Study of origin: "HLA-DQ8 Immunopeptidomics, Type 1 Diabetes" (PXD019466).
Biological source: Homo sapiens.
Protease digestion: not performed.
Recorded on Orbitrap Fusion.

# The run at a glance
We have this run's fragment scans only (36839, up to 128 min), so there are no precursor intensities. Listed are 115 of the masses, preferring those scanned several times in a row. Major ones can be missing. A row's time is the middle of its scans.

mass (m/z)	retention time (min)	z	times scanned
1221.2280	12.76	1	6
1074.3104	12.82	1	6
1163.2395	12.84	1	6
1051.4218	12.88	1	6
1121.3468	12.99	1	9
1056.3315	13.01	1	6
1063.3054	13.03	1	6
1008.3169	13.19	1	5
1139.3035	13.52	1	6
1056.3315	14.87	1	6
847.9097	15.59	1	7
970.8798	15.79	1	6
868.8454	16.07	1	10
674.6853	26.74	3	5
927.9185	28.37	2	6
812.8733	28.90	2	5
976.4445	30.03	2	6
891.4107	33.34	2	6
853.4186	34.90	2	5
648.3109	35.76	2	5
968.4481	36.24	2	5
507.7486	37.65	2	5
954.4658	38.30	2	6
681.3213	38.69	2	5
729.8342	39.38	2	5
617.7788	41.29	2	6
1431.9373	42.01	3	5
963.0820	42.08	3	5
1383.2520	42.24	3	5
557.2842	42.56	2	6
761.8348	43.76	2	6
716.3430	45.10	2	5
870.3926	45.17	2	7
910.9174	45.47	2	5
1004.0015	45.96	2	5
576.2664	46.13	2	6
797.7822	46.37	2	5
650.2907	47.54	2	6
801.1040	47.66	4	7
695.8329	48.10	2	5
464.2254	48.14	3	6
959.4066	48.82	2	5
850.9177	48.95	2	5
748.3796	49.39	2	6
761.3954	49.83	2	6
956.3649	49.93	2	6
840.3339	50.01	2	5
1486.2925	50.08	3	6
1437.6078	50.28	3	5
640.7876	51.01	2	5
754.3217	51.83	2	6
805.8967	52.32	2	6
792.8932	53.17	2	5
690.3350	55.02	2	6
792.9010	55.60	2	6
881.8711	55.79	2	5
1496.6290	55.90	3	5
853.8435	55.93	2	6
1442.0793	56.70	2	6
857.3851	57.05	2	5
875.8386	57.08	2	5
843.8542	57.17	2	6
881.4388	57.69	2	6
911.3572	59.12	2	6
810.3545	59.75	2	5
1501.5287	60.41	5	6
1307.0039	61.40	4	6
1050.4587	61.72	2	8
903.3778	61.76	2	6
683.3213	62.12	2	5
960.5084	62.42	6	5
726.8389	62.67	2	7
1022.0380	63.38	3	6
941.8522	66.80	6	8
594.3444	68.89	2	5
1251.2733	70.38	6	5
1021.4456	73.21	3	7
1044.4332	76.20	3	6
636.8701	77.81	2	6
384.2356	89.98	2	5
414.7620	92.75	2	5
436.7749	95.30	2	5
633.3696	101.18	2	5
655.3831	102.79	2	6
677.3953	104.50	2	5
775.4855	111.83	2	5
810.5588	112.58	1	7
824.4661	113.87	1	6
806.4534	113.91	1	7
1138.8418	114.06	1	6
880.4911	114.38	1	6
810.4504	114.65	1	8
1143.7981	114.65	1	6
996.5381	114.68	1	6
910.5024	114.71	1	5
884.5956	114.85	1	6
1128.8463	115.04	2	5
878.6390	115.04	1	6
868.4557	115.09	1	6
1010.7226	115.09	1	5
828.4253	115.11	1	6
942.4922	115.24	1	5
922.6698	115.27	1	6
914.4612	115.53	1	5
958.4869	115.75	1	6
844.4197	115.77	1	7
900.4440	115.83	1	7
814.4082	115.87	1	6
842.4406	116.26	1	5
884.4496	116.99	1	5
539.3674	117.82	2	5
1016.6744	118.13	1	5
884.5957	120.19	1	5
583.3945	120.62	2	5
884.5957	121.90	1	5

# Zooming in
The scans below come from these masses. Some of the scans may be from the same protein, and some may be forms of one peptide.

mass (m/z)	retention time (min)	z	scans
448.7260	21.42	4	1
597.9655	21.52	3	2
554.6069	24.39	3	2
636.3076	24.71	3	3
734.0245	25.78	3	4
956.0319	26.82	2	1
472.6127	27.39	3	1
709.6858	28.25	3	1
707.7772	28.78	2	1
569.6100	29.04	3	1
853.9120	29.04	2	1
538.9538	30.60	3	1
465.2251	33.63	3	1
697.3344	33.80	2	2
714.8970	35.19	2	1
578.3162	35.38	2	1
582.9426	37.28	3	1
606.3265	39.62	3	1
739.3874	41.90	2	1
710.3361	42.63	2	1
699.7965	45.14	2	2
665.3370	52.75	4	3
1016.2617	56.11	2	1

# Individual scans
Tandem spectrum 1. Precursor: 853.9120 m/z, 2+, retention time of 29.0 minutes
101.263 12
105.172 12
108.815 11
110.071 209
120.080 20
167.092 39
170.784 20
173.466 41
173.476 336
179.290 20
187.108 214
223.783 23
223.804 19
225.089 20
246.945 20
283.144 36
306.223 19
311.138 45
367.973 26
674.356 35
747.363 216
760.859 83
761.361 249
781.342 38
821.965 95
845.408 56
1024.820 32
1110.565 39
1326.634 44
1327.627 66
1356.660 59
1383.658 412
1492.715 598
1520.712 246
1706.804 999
Putative peptide: FYVTRTTGPSSEGHPA
Chance of being right: 90%
Protein: Protein FAM234B (FAM234B, A2RU67)
Fragment annotation: {"y2": 187.108, "y8": 781.342, "b2": 311.138, "b10": 1110.565, "b12": 1326.634, "b13": 1383.658, "b14": 1520.712, "b14(2+)": 760.859, "a2": 283.144, "a14": 1492.715, "parent-NH3(2+)": 845.408, "parent": 1706.804, "Imm-H": 110.071, "Imm-F": 120.080, "b12 M+1": 1327.627}

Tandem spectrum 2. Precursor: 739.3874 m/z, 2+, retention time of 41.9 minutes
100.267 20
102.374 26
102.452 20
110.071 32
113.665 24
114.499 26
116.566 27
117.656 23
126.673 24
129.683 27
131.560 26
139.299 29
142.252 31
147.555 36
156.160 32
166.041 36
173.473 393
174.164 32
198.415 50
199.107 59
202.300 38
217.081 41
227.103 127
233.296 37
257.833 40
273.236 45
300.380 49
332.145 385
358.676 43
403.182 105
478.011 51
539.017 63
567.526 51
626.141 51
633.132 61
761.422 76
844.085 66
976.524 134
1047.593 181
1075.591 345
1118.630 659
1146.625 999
Putative peptide: IRSLYQSAGVAPES
Chance of being right: 90%
Protein: Fatty acid synthase (FASN, P49327)
Fragment annotation: {"y3": 332.145, "y4": 403.182, "b6": 761.422, "b9": 976.524, "b10": 1075.591, "b11": 1146.625, "y2-H2O": 217.081, "a10": 1047.593, "a11": 1118.630, "internal-PE-CO": 199.107, "internal-PE": 227.103}

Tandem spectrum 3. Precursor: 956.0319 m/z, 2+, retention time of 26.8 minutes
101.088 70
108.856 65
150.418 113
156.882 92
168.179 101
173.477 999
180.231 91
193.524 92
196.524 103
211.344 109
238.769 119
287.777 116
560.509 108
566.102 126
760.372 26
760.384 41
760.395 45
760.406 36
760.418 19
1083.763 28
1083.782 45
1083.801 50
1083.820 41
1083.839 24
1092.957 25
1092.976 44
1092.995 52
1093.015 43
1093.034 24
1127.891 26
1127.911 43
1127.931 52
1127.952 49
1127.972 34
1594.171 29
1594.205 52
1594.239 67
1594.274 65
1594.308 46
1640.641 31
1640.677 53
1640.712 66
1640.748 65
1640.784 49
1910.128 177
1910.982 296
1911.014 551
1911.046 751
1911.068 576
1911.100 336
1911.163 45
Putative peptide: unassigned

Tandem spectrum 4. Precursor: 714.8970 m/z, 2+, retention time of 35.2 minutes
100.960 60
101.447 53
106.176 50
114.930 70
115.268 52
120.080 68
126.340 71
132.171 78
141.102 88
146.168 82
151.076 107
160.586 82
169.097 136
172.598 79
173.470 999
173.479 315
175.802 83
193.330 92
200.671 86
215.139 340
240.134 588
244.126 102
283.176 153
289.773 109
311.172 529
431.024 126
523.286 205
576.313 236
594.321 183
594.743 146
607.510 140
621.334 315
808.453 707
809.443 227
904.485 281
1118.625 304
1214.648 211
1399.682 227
Putative peptide: APAAPAAAPPAEKAPV
Chance of being right: 90%
Protein: Histone H1.2 (H1-2, P16403)
Fragment annotation: {"y2": 215.139, "y8": 808.453, "y12": 1118.625, "b2": 169.097, "b3": 240.134, "b4": 311.172, "b8": 621.334, "b14": 1214.648, "a2": 141.102, "a4": 283.176, "internal-PPAEK": 523.286, "internal-PPAEKA": 594.321}

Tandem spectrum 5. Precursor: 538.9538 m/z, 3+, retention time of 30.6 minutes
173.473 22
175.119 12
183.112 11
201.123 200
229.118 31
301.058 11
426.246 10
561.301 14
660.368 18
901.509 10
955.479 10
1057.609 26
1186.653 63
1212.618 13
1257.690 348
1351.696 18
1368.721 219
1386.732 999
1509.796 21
Putative peptide: DIEAERLQVEKER
Chance of being right: 99%
Protein: Myb/SANT-like DNA-binding domain-containing protein 4 (MSANTD4, Q8NCY6)
Fragment annotation: {"y1": 175.119, "y4": 561.301, "y5": 660.368, "y7": 901.509, "y8": 1057.609, "y9": 1186.653, "y10": 1257.690, "y11": 1386.732, "b2": 229.118, "b8": 955.479, "y11-H2O": 1368.721, "a2": 201.123}

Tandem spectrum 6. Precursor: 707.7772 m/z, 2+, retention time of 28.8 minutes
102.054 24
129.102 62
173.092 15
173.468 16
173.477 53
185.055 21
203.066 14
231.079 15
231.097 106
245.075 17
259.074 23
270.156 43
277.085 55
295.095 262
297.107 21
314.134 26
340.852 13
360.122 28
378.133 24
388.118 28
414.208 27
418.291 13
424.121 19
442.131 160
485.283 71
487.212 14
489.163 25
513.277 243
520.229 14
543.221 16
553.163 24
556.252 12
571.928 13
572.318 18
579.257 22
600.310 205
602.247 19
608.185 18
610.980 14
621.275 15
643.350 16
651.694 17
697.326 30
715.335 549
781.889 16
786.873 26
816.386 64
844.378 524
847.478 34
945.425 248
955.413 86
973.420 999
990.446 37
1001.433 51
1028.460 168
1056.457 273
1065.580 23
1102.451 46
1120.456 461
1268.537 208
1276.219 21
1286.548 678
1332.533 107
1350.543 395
Putative peptide: no reliable match

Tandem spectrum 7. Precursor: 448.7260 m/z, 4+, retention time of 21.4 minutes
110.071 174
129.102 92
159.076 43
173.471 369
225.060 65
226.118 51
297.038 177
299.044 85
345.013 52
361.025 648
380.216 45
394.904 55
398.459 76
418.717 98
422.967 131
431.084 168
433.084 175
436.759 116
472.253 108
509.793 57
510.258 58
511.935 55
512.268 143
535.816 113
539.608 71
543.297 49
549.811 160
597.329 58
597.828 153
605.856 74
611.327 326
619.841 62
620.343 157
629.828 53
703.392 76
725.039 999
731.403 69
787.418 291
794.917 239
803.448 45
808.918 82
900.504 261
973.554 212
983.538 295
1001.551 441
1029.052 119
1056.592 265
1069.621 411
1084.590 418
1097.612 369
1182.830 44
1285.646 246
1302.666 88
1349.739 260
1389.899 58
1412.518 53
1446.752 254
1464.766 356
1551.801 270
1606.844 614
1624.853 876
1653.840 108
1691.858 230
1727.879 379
Putative peptide: RPFERTITM(+15.99)HKDSTG
Chance of being right: 90%
Protein: Syntenin-1 (SDCBP, O00560)
Fragment annotation: {"b6": 787.418, "b7": 900.504, "b8": 1001.551, "b10": 1285.646, "b12(3+)": 510.258, "y2-H2O": 159.076, "b8-H2O": 983.538, "b9-CH4SO": 1084.590, "b11-CH4SO": 1349.739, "b12-CH4SO": 1464.766, "b13-CH4SO": 1551.801, "a8": 973.554, "Imm-H": 110.071}

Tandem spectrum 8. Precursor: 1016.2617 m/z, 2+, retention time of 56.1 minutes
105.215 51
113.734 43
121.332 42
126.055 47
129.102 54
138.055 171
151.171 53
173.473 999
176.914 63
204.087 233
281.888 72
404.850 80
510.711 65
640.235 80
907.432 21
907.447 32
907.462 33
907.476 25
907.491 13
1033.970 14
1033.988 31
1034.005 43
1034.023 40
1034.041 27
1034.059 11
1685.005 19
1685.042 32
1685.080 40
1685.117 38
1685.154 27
Putative peptide: unidentified

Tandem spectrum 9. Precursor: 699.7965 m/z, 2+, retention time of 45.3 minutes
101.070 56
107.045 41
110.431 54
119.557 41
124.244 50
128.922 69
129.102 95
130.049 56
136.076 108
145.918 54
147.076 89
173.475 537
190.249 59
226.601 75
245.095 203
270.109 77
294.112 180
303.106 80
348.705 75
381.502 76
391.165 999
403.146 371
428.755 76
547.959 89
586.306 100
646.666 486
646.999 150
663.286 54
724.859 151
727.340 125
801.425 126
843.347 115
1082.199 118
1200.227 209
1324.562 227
Putative peptide: ETGDAGASATFPM(+15.99)Q
Chance of being right: 90%
Protein: Eukaryotic translation initiation factor 5A-1 (EIF5A, P63241) (or a close relative)
Fragment annotation: {"y1": 147.076, "y2": 294.112, "y3": 391.165, "b4": 403.146, "y1-NH3": 130.049, "b3-H2O": 270.109, "b10-H2O": 843.347, "Imm-Q": 101.070}

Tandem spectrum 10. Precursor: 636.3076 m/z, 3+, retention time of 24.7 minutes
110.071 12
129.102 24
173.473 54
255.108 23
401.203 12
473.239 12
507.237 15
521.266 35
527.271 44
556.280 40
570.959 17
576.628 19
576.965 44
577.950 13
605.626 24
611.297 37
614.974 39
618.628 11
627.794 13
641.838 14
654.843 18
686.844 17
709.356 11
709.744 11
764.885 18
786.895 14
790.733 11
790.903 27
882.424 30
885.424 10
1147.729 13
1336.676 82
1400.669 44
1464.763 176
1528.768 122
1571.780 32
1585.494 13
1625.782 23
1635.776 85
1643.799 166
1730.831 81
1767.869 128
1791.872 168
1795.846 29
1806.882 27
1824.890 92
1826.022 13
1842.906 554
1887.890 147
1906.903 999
Putative peptide: DRPFERTITM(+15.99)HKDSTG
Chance of being right: 90%
Protein: Syntenin-1 (SDCBP, O00560)
Fragment annotation: {"y5": 507.237, "y14": 1635.776, "y15": 1791.872, "b6(2+)": 401.203, "b11": 1400.669, "b12": 1528.768, "b12(2+)": 764.885, "b13": 1643.799, "b14": 1730.831, "y14-CH4SO": 1571.780, "b2-NH3": 255.108, "b7-NH3": 885.424, "b11-CH4SO": 1336.676, "b12-CH4SO": 1464.763, "b13-H2O": 1625.782, "b15-CH4SO": 1767.869, "parent-CH4SO(3+)": 614.974, "parent": 1906.903, "Imm-H": 110.071}

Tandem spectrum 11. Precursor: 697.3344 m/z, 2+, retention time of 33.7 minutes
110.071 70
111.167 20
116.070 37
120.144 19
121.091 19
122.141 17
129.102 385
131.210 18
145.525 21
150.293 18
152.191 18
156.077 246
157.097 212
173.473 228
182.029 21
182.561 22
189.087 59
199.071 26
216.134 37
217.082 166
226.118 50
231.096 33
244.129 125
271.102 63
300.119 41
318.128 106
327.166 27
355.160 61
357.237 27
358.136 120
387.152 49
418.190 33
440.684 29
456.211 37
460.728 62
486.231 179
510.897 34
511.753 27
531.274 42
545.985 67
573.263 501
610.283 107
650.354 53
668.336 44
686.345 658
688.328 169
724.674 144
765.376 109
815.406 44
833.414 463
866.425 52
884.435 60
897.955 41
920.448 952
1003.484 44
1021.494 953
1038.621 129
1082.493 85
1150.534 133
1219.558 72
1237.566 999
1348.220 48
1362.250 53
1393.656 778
Putative peptide: GVSETSFLSKSDH
Chance of being right: 99%
Protein: HLA class II histocompatibility antigen, DQ alpha 1 chain (HLA-DQA1, P01909) (or a close relative)
Fragment annotation: {"y1": 156.077, "y2": 271.102, "y3": 358.136, "y4": 486.231, "y5": 573.263, "y6": 686.345, "y7": 833.414, "y8": 920.448, "y8(2+)": 460.728, "y9": 1021.494, "y10": 1150.534, "y11": 1237.566, "b2": 157.097, "b3": 244.129, "y6-H2O": 668.336, "y7-H2O": 815.406, "y9-H2O": 1003.484, "y11-H2O": 1219.558, "y11-H2O(2+)": 610.283, "b3-H2O": 226.118, "b4-H2O": 355.160, "b5-H2O": 456.211, "a2": 129.102, "a3": 216.134, "parent-H2O(2+)": 688.328, "parent": 1393.656, "internal-TS": 189.087, "internal-SE-H2O": 199.071, "internal-SE": 217.082, "internal-ET": 231.096, "internal-SET-H2O": 300.119, "internal-SET": 318.128, "internal-SKSD": 418.190, "Imm-H": 110.071}

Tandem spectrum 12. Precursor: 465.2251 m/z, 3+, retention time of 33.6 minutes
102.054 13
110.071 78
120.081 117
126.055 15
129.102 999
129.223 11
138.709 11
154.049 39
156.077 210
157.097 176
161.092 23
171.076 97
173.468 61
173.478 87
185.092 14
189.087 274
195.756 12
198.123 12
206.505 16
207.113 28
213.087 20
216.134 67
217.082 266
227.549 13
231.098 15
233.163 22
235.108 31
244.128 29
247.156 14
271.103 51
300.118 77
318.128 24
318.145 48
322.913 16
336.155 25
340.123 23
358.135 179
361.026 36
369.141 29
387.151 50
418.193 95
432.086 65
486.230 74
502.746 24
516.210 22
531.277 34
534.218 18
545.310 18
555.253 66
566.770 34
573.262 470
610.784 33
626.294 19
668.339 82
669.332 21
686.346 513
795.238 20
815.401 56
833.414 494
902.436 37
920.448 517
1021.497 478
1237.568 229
The same neutral mass as scan 11, in a different charge state and at about the same time. The peaks in common include that scan's y3, y4, y5, y6, y7, y8, y9 and y11.
Putative peptide: GVSETSFLSKSDH
Chance of being right: 99%
Protein: HLA class II histocompatibility antigen, DQ alpha 1 chain (HLA-DQA1, P01909) (or a close relative)
Fragment annotation: {"y1": 156.077, "y2": 271.103, "y3": 358.135, "y4": 486.230, "y5": 573.262, "y6": 686.346, "y7": 833.414, "y8": 920.448, "y9": 1021.497, "y11": 1237.568, "b2": 157.097, "b3": 244.128, "y3-H2O": 340.123, "y4-NH3(2+)": 235.108, "y5-H2O": 555.253, "y6-H2O": 668.339, "y7-H2O": 815.401, "y8-H2O": 902.436, "y10-H2O(2+)": 566.770, "a2": 129.102, "a3": 216.134, "internal-TS-CO": 161.092, "internal-TS-H2O": 171.076, "internal-TS": 189.087, "internal-ET-H2O": 213.087, "internal-SE": 217.082, "internal-ET": 231.098, "internal-SET-H2O": 300.118, "internal-SET": 318.128, "internal-TSF-H2O": 318.145, "internal-TSF": 336.155, "internal-SKSD": 418.193, "Imm-E": 102.054, "Imm-H": 110.071, "Imm-F": 120.081}

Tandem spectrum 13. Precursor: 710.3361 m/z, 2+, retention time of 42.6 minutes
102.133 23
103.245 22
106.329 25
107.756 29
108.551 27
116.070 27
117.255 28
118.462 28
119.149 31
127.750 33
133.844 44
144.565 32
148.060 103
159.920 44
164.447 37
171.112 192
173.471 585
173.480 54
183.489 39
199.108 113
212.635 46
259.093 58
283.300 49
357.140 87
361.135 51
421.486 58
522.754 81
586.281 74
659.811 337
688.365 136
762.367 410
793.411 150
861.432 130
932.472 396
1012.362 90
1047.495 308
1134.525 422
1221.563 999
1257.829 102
Putative peptide: TPSSDAVSRLEEE
Chance of being right: 99%
Protein: Coronin-1A (CORO1A, P31146)
Fragment annotation: {"y1": 148.060, "y6": 762.367, "y7": 861.432, "y8": 932.472, "y9": 1047.495, "y10": 1134.525, "y11": 1221.563, "y12(2+)": 659.811, "b2": 199.108, "y2-H2O": 259.093, "a2": 171.112, "internal-SSDA": 361.135}

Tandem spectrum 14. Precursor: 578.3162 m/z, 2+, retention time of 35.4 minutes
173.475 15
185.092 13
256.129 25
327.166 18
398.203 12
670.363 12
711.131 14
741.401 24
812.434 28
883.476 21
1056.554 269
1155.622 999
Putative peptide: (+42.01)-AAAAAAGEARRV
Chance of being right: 90%
Protein: Dihydropteridine reductase (QDPR, P09417)
Fragment annotation: {"b2": 185.092, "b3": 256.129, "b4": 327.166, "b5": 398.203, "y6-NH3": 670.363, "y7-NH3": 741.401, "y8-NH3": 812.434, "y9-NH3": 883.476, "parent": 1155.622}

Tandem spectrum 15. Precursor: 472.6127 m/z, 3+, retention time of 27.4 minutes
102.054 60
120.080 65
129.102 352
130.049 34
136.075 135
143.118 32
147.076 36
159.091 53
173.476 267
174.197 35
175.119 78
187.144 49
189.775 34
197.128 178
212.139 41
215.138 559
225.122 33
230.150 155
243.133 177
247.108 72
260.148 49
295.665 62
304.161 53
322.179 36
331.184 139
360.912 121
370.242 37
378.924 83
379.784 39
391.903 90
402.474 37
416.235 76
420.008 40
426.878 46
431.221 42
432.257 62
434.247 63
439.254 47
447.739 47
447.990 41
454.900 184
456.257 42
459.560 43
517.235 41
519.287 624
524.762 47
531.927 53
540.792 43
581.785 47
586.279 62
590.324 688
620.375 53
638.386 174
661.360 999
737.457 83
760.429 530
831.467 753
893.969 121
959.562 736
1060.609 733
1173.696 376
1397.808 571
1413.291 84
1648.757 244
Putative peptide: ELITKAVAASKER
Chance of being right: 99%
Protein: Histone H1.2 (H1-2, P16403) (or a close relative)
Fragment annotation: {"y1": 175.119, "y2": 304.161, "y3": 432.257, "y4": 519.287, "y4(2+)": 260.148, "y5": 590.324, "y5(2+)": 295.665, "y6": 661.360, "y6(2+)": 331.184, "y7": 760.429, "y8": 831.467, "y8(2+)": 416.235, "y9": 959.562, "y10": 1060.609, "y11": 1173.696, "y11(3+)": 391.903, "b2": 243.133, "y6-H2O(2+)": 322.179, "b2-H2O": 225.122, "b4-H2O": 439.254, "b6-H2O": 638.386, "b7-H2O": 737.457, "a1": 102.054, "a2": 215.138, "internal-TK-H2O": 212.139, "internal-TK": 230.150, "internal-KAVA": 370.242}

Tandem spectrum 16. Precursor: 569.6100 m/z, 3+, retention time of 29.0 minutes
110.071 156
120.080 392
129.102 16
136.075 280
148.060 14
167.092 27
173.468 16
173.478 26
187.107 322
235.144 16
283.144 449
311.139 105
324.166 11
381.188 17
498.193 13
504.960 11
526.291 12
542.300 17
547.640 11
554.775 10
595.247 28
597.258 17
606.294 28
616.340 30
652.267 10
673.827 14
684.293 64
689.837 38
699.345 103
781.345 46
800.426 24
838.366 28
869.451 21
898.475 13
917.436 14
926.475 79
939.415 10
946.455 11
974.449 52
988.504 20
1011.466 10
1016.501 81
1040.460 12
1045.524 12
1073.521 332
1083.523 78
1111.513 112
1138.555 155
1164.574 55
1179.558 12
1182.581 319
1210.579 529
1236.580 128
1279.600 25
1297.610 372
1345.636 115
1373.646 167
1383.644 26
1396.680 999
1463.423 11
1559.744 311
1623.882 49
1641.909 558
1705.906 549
Same neutral mass as scan 1, in a different charge state and at about the same time. Recurring here: that scan's b2, b13, y2 and y8.
Putative peptide: FYVTRTTGPSSEGHPA
Chance of being right: 99%
Protein: Protein FAM234B (FAM234B, A2RU67)
Fragment annotation: {"y2": 187.107, "y3": 324.166, "y4": 381.188, "y6": 597.258, "y7": 684.293, "y8": 781.345, "y9": 838.366, "y10": 939.415, "y11": 1040.460, "y13": 1297.610, "y14": 1396.680, "y15": 1559.744, "b2": 311.139, "b7": 869.451, "b8": 926.475, "b13": 1383.644, "y13-H2O": 1279.600, "y14-H2O(2+)": 689.837, "a2": 283.144, "a8": 898.475, "internal-PSSEGH": 595.247, "Imm-H": 110.071, "Imm-F": 120.080, "Imm-Y": 136.075}

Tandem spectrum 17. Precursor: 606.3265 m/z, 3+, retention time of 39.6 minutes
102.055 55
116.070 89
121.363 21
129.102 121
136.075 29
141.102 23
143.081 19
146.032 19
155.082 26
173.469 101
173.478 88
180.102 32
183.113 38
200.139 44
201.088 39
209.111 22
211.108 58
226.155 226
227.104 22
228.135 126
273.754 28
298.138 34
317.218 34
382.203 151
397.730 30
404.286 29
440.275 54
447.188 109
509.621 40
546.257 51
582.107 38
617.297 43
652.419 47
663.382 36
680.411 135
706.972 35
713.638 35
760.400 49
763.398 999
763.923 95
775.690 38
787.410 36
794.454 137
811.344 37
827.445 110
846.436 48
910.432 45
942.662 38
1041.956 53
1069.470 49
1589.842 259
Putative peptide: INPKINNLM(+15.99)PGYEVAK
Chance of being right: 90%
Protein: Ceramide glucosyltransferase (UGCG, Q16739)
Fragment annotation: {"y3": 317.218, "y7": 763.398, "y7(2+)": 382.203, "y8": 910.432, "y14": 1589.842, "b2": 228.135, "b6": 680.411, "b7": 794.454, "b7(2+)": 397.730, "y1-H2O": 129.102, "y8-CH4SO": 846.436, "y11-H2O(2+)": 617.297, "b2-NH3": 211.108, "b6-NH3": 663.382, "a2": 200.139, "a6": 652.419, "internal-PG": 155.082, "internal-PK": 226.155, "internal-PGYE": 447.188, "internal-PGYEV": 546.257, "Imm-E": 102.055, "Imm-Y": 136.075}

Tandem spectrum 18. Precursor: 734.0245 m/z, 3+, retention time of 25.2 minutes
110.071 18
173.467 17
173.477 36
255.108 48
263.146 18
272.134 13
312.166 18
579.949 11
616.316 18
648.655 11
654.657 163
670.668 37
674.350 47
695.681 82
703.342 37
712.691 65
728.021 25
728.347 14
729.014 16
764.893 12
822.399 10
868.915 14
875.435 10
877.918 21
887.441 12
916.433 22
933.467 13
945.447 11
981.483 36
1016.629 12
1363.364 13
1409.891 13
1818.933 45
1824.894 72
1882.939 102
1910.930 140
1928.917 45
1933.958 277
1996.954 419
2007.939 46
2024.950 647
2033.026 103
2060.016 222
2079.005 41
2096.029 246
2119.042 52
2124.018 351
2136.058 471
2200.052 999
Putative peptide: DRPFERTITM(+15.99)HKDSTGHVG
Chance of being right: 90%
Protein: Syntenin-1 (SDCBP, O00560)
Fragment annotation: {"y3": 312.166, "y17": 1928.917, "y18(3+)": 695.681, "b2": 272.134, "b12(2+)": 764.893, "b13(2+)": 822.399, "b15(2+)": 916.433, "y17-H2O": 1910.930, "b2-NH3": 255.108, "b16-CH4SO": 1824.894, "b17-H2O": 2007.939, "parent-CH4SO(3+)": 712.691, "parent-H2O(3+)": 728.021, "parent-NH3(3+)": 728.347, "parent": 2200.052, "Imm-H": 110.071}

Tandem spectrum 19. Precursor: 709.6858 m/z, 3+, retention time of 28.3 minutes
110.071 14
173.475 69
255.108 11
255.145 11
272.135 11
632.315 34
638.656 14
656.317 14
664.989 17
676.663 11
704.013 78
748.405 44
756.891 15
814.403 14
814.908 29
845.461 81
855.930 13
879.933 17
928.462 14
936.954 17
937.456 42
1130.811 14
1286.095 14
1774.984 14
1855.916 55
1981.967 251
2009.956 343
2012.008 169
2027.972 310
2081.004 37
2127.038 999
Putative peptide: DRPFERTITMHKDSTGHV
Chance of being right: 90%
Protein: Syntenin-1 (SDCBP, O00560)
Fragment annotation: {"y2": 255.145, "y15(2+)": 879.933, "y16": 1855.916, "y16(2+)": 928.462, "y17": 2012.008, "b2": 272.135, "b12(2+)": 756.891, "b13(2+)": 814.403, "b16(2+)": 936.954, "b17": 2009.956, "b2-NH3": 255.108, "a17": 1981.967, "parent-NH3(3+)": 704.013, "parent": 2127.038, "Imm-H": 110.071}

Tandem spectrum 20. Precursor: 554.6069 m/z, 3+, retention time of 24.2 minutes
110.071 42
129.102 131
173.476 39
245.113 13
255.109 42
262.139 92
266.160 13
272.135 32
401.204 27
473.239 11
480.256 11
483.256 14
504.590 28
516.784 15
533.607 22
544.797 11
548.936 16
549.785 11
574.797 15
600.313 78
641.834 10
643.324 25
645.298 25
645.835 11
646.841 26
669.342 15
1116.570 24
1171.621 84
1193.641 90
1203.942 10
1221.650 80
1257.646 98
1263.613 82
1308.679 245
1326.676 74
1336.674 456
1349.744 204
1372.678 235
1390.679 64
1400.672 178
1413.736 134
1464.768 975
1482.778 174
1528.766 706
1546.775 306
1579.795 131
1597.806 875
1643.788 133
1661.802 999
Against scan 10, this peptide measures about 245.10 Da lighter. The peaks in common include that scan's b6(2+), b11 and b12. Moved by the same mass: that scan's y5 to 262.139 (y2 here), y14 to 1390.679 (y11 here), y15 to 1546.775 (y12 here).
Putative peptide: DRPFERTITM(+15.99)HKD
Chance of being right: 99%
Protein: Syntenin-1 (SDCBP, O00560)
Fragment annotation: {"y2": 262.139, "y11": 1390.679, "y12": 1546.775, "b2": 272.135, "b5": 645.298, "b6(2+)": 401.204, "b9": 1116.570, "b10": 1263.613, "b11": 1400.672, "b12": 1528.766, "y2-NH3": 245.113, "y11-CH4SO": 1326.676, "y12-CH4SO": 1482.778, "b2-NH3": 255.109, "b9-H2O(2+)": 549.785, "b11-CH4SO": 1336.674, "b12-CH4SO": 1464.768, "a11": 1372.678, "parent-NH3(3+)": 548.936, "parent": 1661.802, "Imm-H": 110.071}

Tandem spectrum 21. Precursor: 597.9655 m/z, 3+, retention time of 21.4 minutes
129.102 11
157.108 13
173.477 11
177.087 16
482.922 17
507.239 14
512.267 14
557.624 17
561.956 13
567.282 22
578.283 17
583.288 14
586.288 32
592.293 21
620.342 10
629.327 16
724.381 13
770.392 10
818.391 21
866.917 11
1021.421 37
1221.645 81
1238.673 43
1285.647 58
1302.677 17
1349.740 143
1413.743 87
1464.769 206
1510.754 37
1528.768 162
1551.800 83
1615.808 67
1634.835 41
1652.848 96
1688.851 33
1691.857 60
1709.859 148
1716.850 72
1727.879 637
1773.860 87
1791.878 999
Relative to scan 10, this peptide measures about 115.03 Da lighter. Shared peaks include that scan's y5. Moved by the same mass: that scan's b11 to 1285.647 (b10 here), b12 to 1413.743 (b11 here), b13 to 1528.768 (b12 here), b14 to 1615.808 (b13 here).
Putative peptide: RPFERTITM(+15.99)HKDSTG
Chance of being right: 90%
Protein: Syntenin-1 (SDCBP, O00560)
Fragment annotation: {"y2": 177.087, "y5": 507.239, "y14(2+)": 818.391, "b10": 1285.647, "b11": 1413.743, "b12": 1528.768, "b13": 1615.808, "b14": 1716.850, "b4-H2O": 512.267, "b6-NH3": 770.392, "b10-CH4SO": 1221.645, "b11-CH4SO": 1349.740, "b12-CH4SO": 1464.769, "b12-H2O": 1510.754, "b13-CH4SO": 1551.800, "b14-CH4SO": 1652.848, "a14": 1688.851, "parent-NH3(3+)": 592.293, "parent": 1791.878}

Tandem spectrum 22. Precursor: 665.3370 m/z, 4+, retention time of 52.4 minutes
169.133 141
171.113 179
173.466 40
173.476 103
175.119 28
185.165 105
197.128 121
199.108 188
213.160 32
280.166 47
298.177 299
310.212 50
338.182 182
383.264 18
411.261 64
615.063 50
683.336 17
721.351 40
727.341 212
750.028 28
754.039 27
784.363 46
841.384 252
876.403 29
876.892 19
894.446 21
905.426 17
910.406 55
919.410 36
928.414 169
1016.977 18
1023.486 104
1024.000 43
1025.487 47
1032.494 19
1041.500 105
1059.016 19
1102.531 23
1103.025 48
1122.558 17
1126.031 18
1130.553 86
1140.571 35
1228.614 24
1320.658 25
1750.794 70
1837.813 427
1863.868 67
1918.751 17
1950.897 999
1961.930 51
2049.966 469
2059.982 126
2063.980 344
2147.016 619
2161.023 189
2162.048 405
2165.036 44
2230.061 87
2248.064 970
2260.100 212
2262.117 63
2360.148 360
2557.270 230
Putative peptide: QGAKIPLIVCGDFNAEPTEEVYKH
Chance of being right: 90%
Protein: Nocturnin (NOCT, Q9UK39)
Fragment annotation: {"y5(2+)": 338.182, "y7": 905.426, "y16": 1837.813, "y16(2+)": 919.410, "y17": 1950.897, "y18": 2063.980, "y18(2+)": 1032.494, "y19": 2161.023, "b6(2+)": 298.177, "b8(2+)": 411.261, "y16-H2O(2+)": 910.406, "y18-H2O(2+)": 1023.486, "y22-NH3(2+)": 1228.614}

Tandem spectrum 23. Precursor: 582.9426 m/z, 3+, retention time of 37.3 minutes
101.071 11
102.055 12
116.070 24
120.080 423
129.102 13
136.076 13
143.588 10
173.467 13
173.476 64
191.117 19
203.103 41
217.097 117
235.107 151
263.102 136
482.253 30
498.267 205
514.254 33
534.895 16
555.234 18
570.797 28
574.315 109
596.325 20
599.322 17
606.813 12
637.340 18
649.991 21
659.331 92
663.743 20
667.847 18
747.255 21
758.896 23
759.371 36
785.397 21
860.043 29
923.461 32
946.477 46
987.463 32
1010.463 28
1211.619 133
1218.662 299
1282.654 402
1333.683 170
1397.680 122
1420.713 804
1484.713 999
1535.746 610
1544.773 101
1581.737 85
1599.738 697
Putative peptide: FDSDAAIPRM(+15.99)EPREP
Chance of being right: 99%
Protein: HLA class I histocompatibility antigen, alpha chain F (HLA-F, P30511)
Fragment annotation: {"y1": 116.070, "y4": 498.267, "y8(2+)": 514.254, "y9(2+)": 570.797, "y10": 1211.619, "y11": 1282.654, "y12": 1397.680, "y13": 1484.713, "y14": 1599.738, "b2": 263.102, "y8-NH3": 1010.463, "y8-CH4SO(2+)": 482.253, "y11-CH4SO": 1218.662, "y12-CH4SO": 1333.683, "y13-CH4SO": 1420.713, "y14-CH4SO": 1535.746, "y14-H2O": 1581.737, "a2": 235.107, "Imm-E": 102.055, "Imm-F": 120.080}

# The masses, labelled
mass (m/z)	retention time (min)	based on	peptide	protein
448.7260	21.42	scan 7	RPFERTITM(+15.99)HKDSTG	SDCBP
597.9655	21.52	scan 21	RPFERTITM(+15.99)HKDSTG	SDCBP
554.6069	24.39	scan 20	DRPFERTITM(+15.99)HKD	SDCBP
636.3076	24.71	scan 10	DRPFERTITM(+15.99)HKDSTG	SDCBP
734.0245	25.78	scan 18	DRPFERTITM(+15.99)HKDSTGHVG	SDCBP
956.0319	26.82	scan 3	not assigned	-
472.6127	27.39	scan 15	ELITKAVAASKER	H1-2 (or a close relative)
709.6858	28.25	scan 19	DRPFERTITMHKDSTGHV	SDCBP
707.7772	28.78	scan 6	not assigned	-
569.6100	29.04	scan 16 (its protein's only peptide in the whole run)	FYVTRTTGPSSEGHPA	FAM234B (rests on one peptide)
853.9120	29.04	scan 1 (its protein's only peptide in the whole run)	FYVTRTTGPSSEGHPA	FAM234B (rests on one peptide)
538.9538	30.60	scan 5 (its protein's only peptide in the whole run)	DIEAERLQVEKER	MSANTD4 (rests on one peptide)
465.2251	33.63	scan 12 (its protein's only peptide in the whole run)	GVSETSFLSKSDH	HLA-DQA1 (or a close relative) (rests on one peptide)
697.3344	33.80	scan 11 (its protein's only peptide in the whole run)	GVSETSFLSKSDH	HLA-DQA1 (or a close relative) (rests on one peptide)
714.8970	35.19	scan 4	APAAPAAAPPAEKAPV	H1-2
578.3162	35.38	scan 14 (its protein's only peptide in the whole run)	(+42.01)-AAAAAAGEARRV	QDPR (rests on one peptide)
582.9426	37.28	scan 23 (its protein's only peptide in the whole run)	FDSDAAIPRM(+15.99)EPREP	HLA-F (rests on one peptide)
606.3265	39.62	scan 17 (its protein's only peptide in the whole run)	INPKINNLM(+15.99)PGYEVAK	UGCG (rests on one peptide)
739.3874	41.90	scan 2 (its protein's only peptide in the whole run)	IRSLYQSAGVAPES	FASN (rests on one peptide)
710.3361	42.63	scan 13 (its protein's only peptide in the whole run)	TPSSDAVSRLEEE	CORO1A (rests on one peptide)
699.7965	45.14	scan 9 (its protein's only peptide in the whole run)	ETGDAGASATFPM(+15.99)Q	EIF5A (or a close relative) (rests on one peptide)
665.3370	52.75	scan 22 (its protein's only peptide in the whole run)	QGAKIPLIVCGDFNAEPTEEVYKH	NOCT (rests on one peptide)
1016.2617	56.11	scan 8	not assigned	-

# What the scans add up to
- Scans 4 and 15: 2 peptides of Histone H1.2 (H1-2, P16403). These scans cover residues 5-20 and 42-54 of its 213 residues. 1 of the peptides could also come from a close relative.
- Scans 7, 10, 18, 19, 20 and 21: 5 peptides of Syntenin-1 (SDCBP, O00560). These scans cover residues 192-210 of its 298 residues.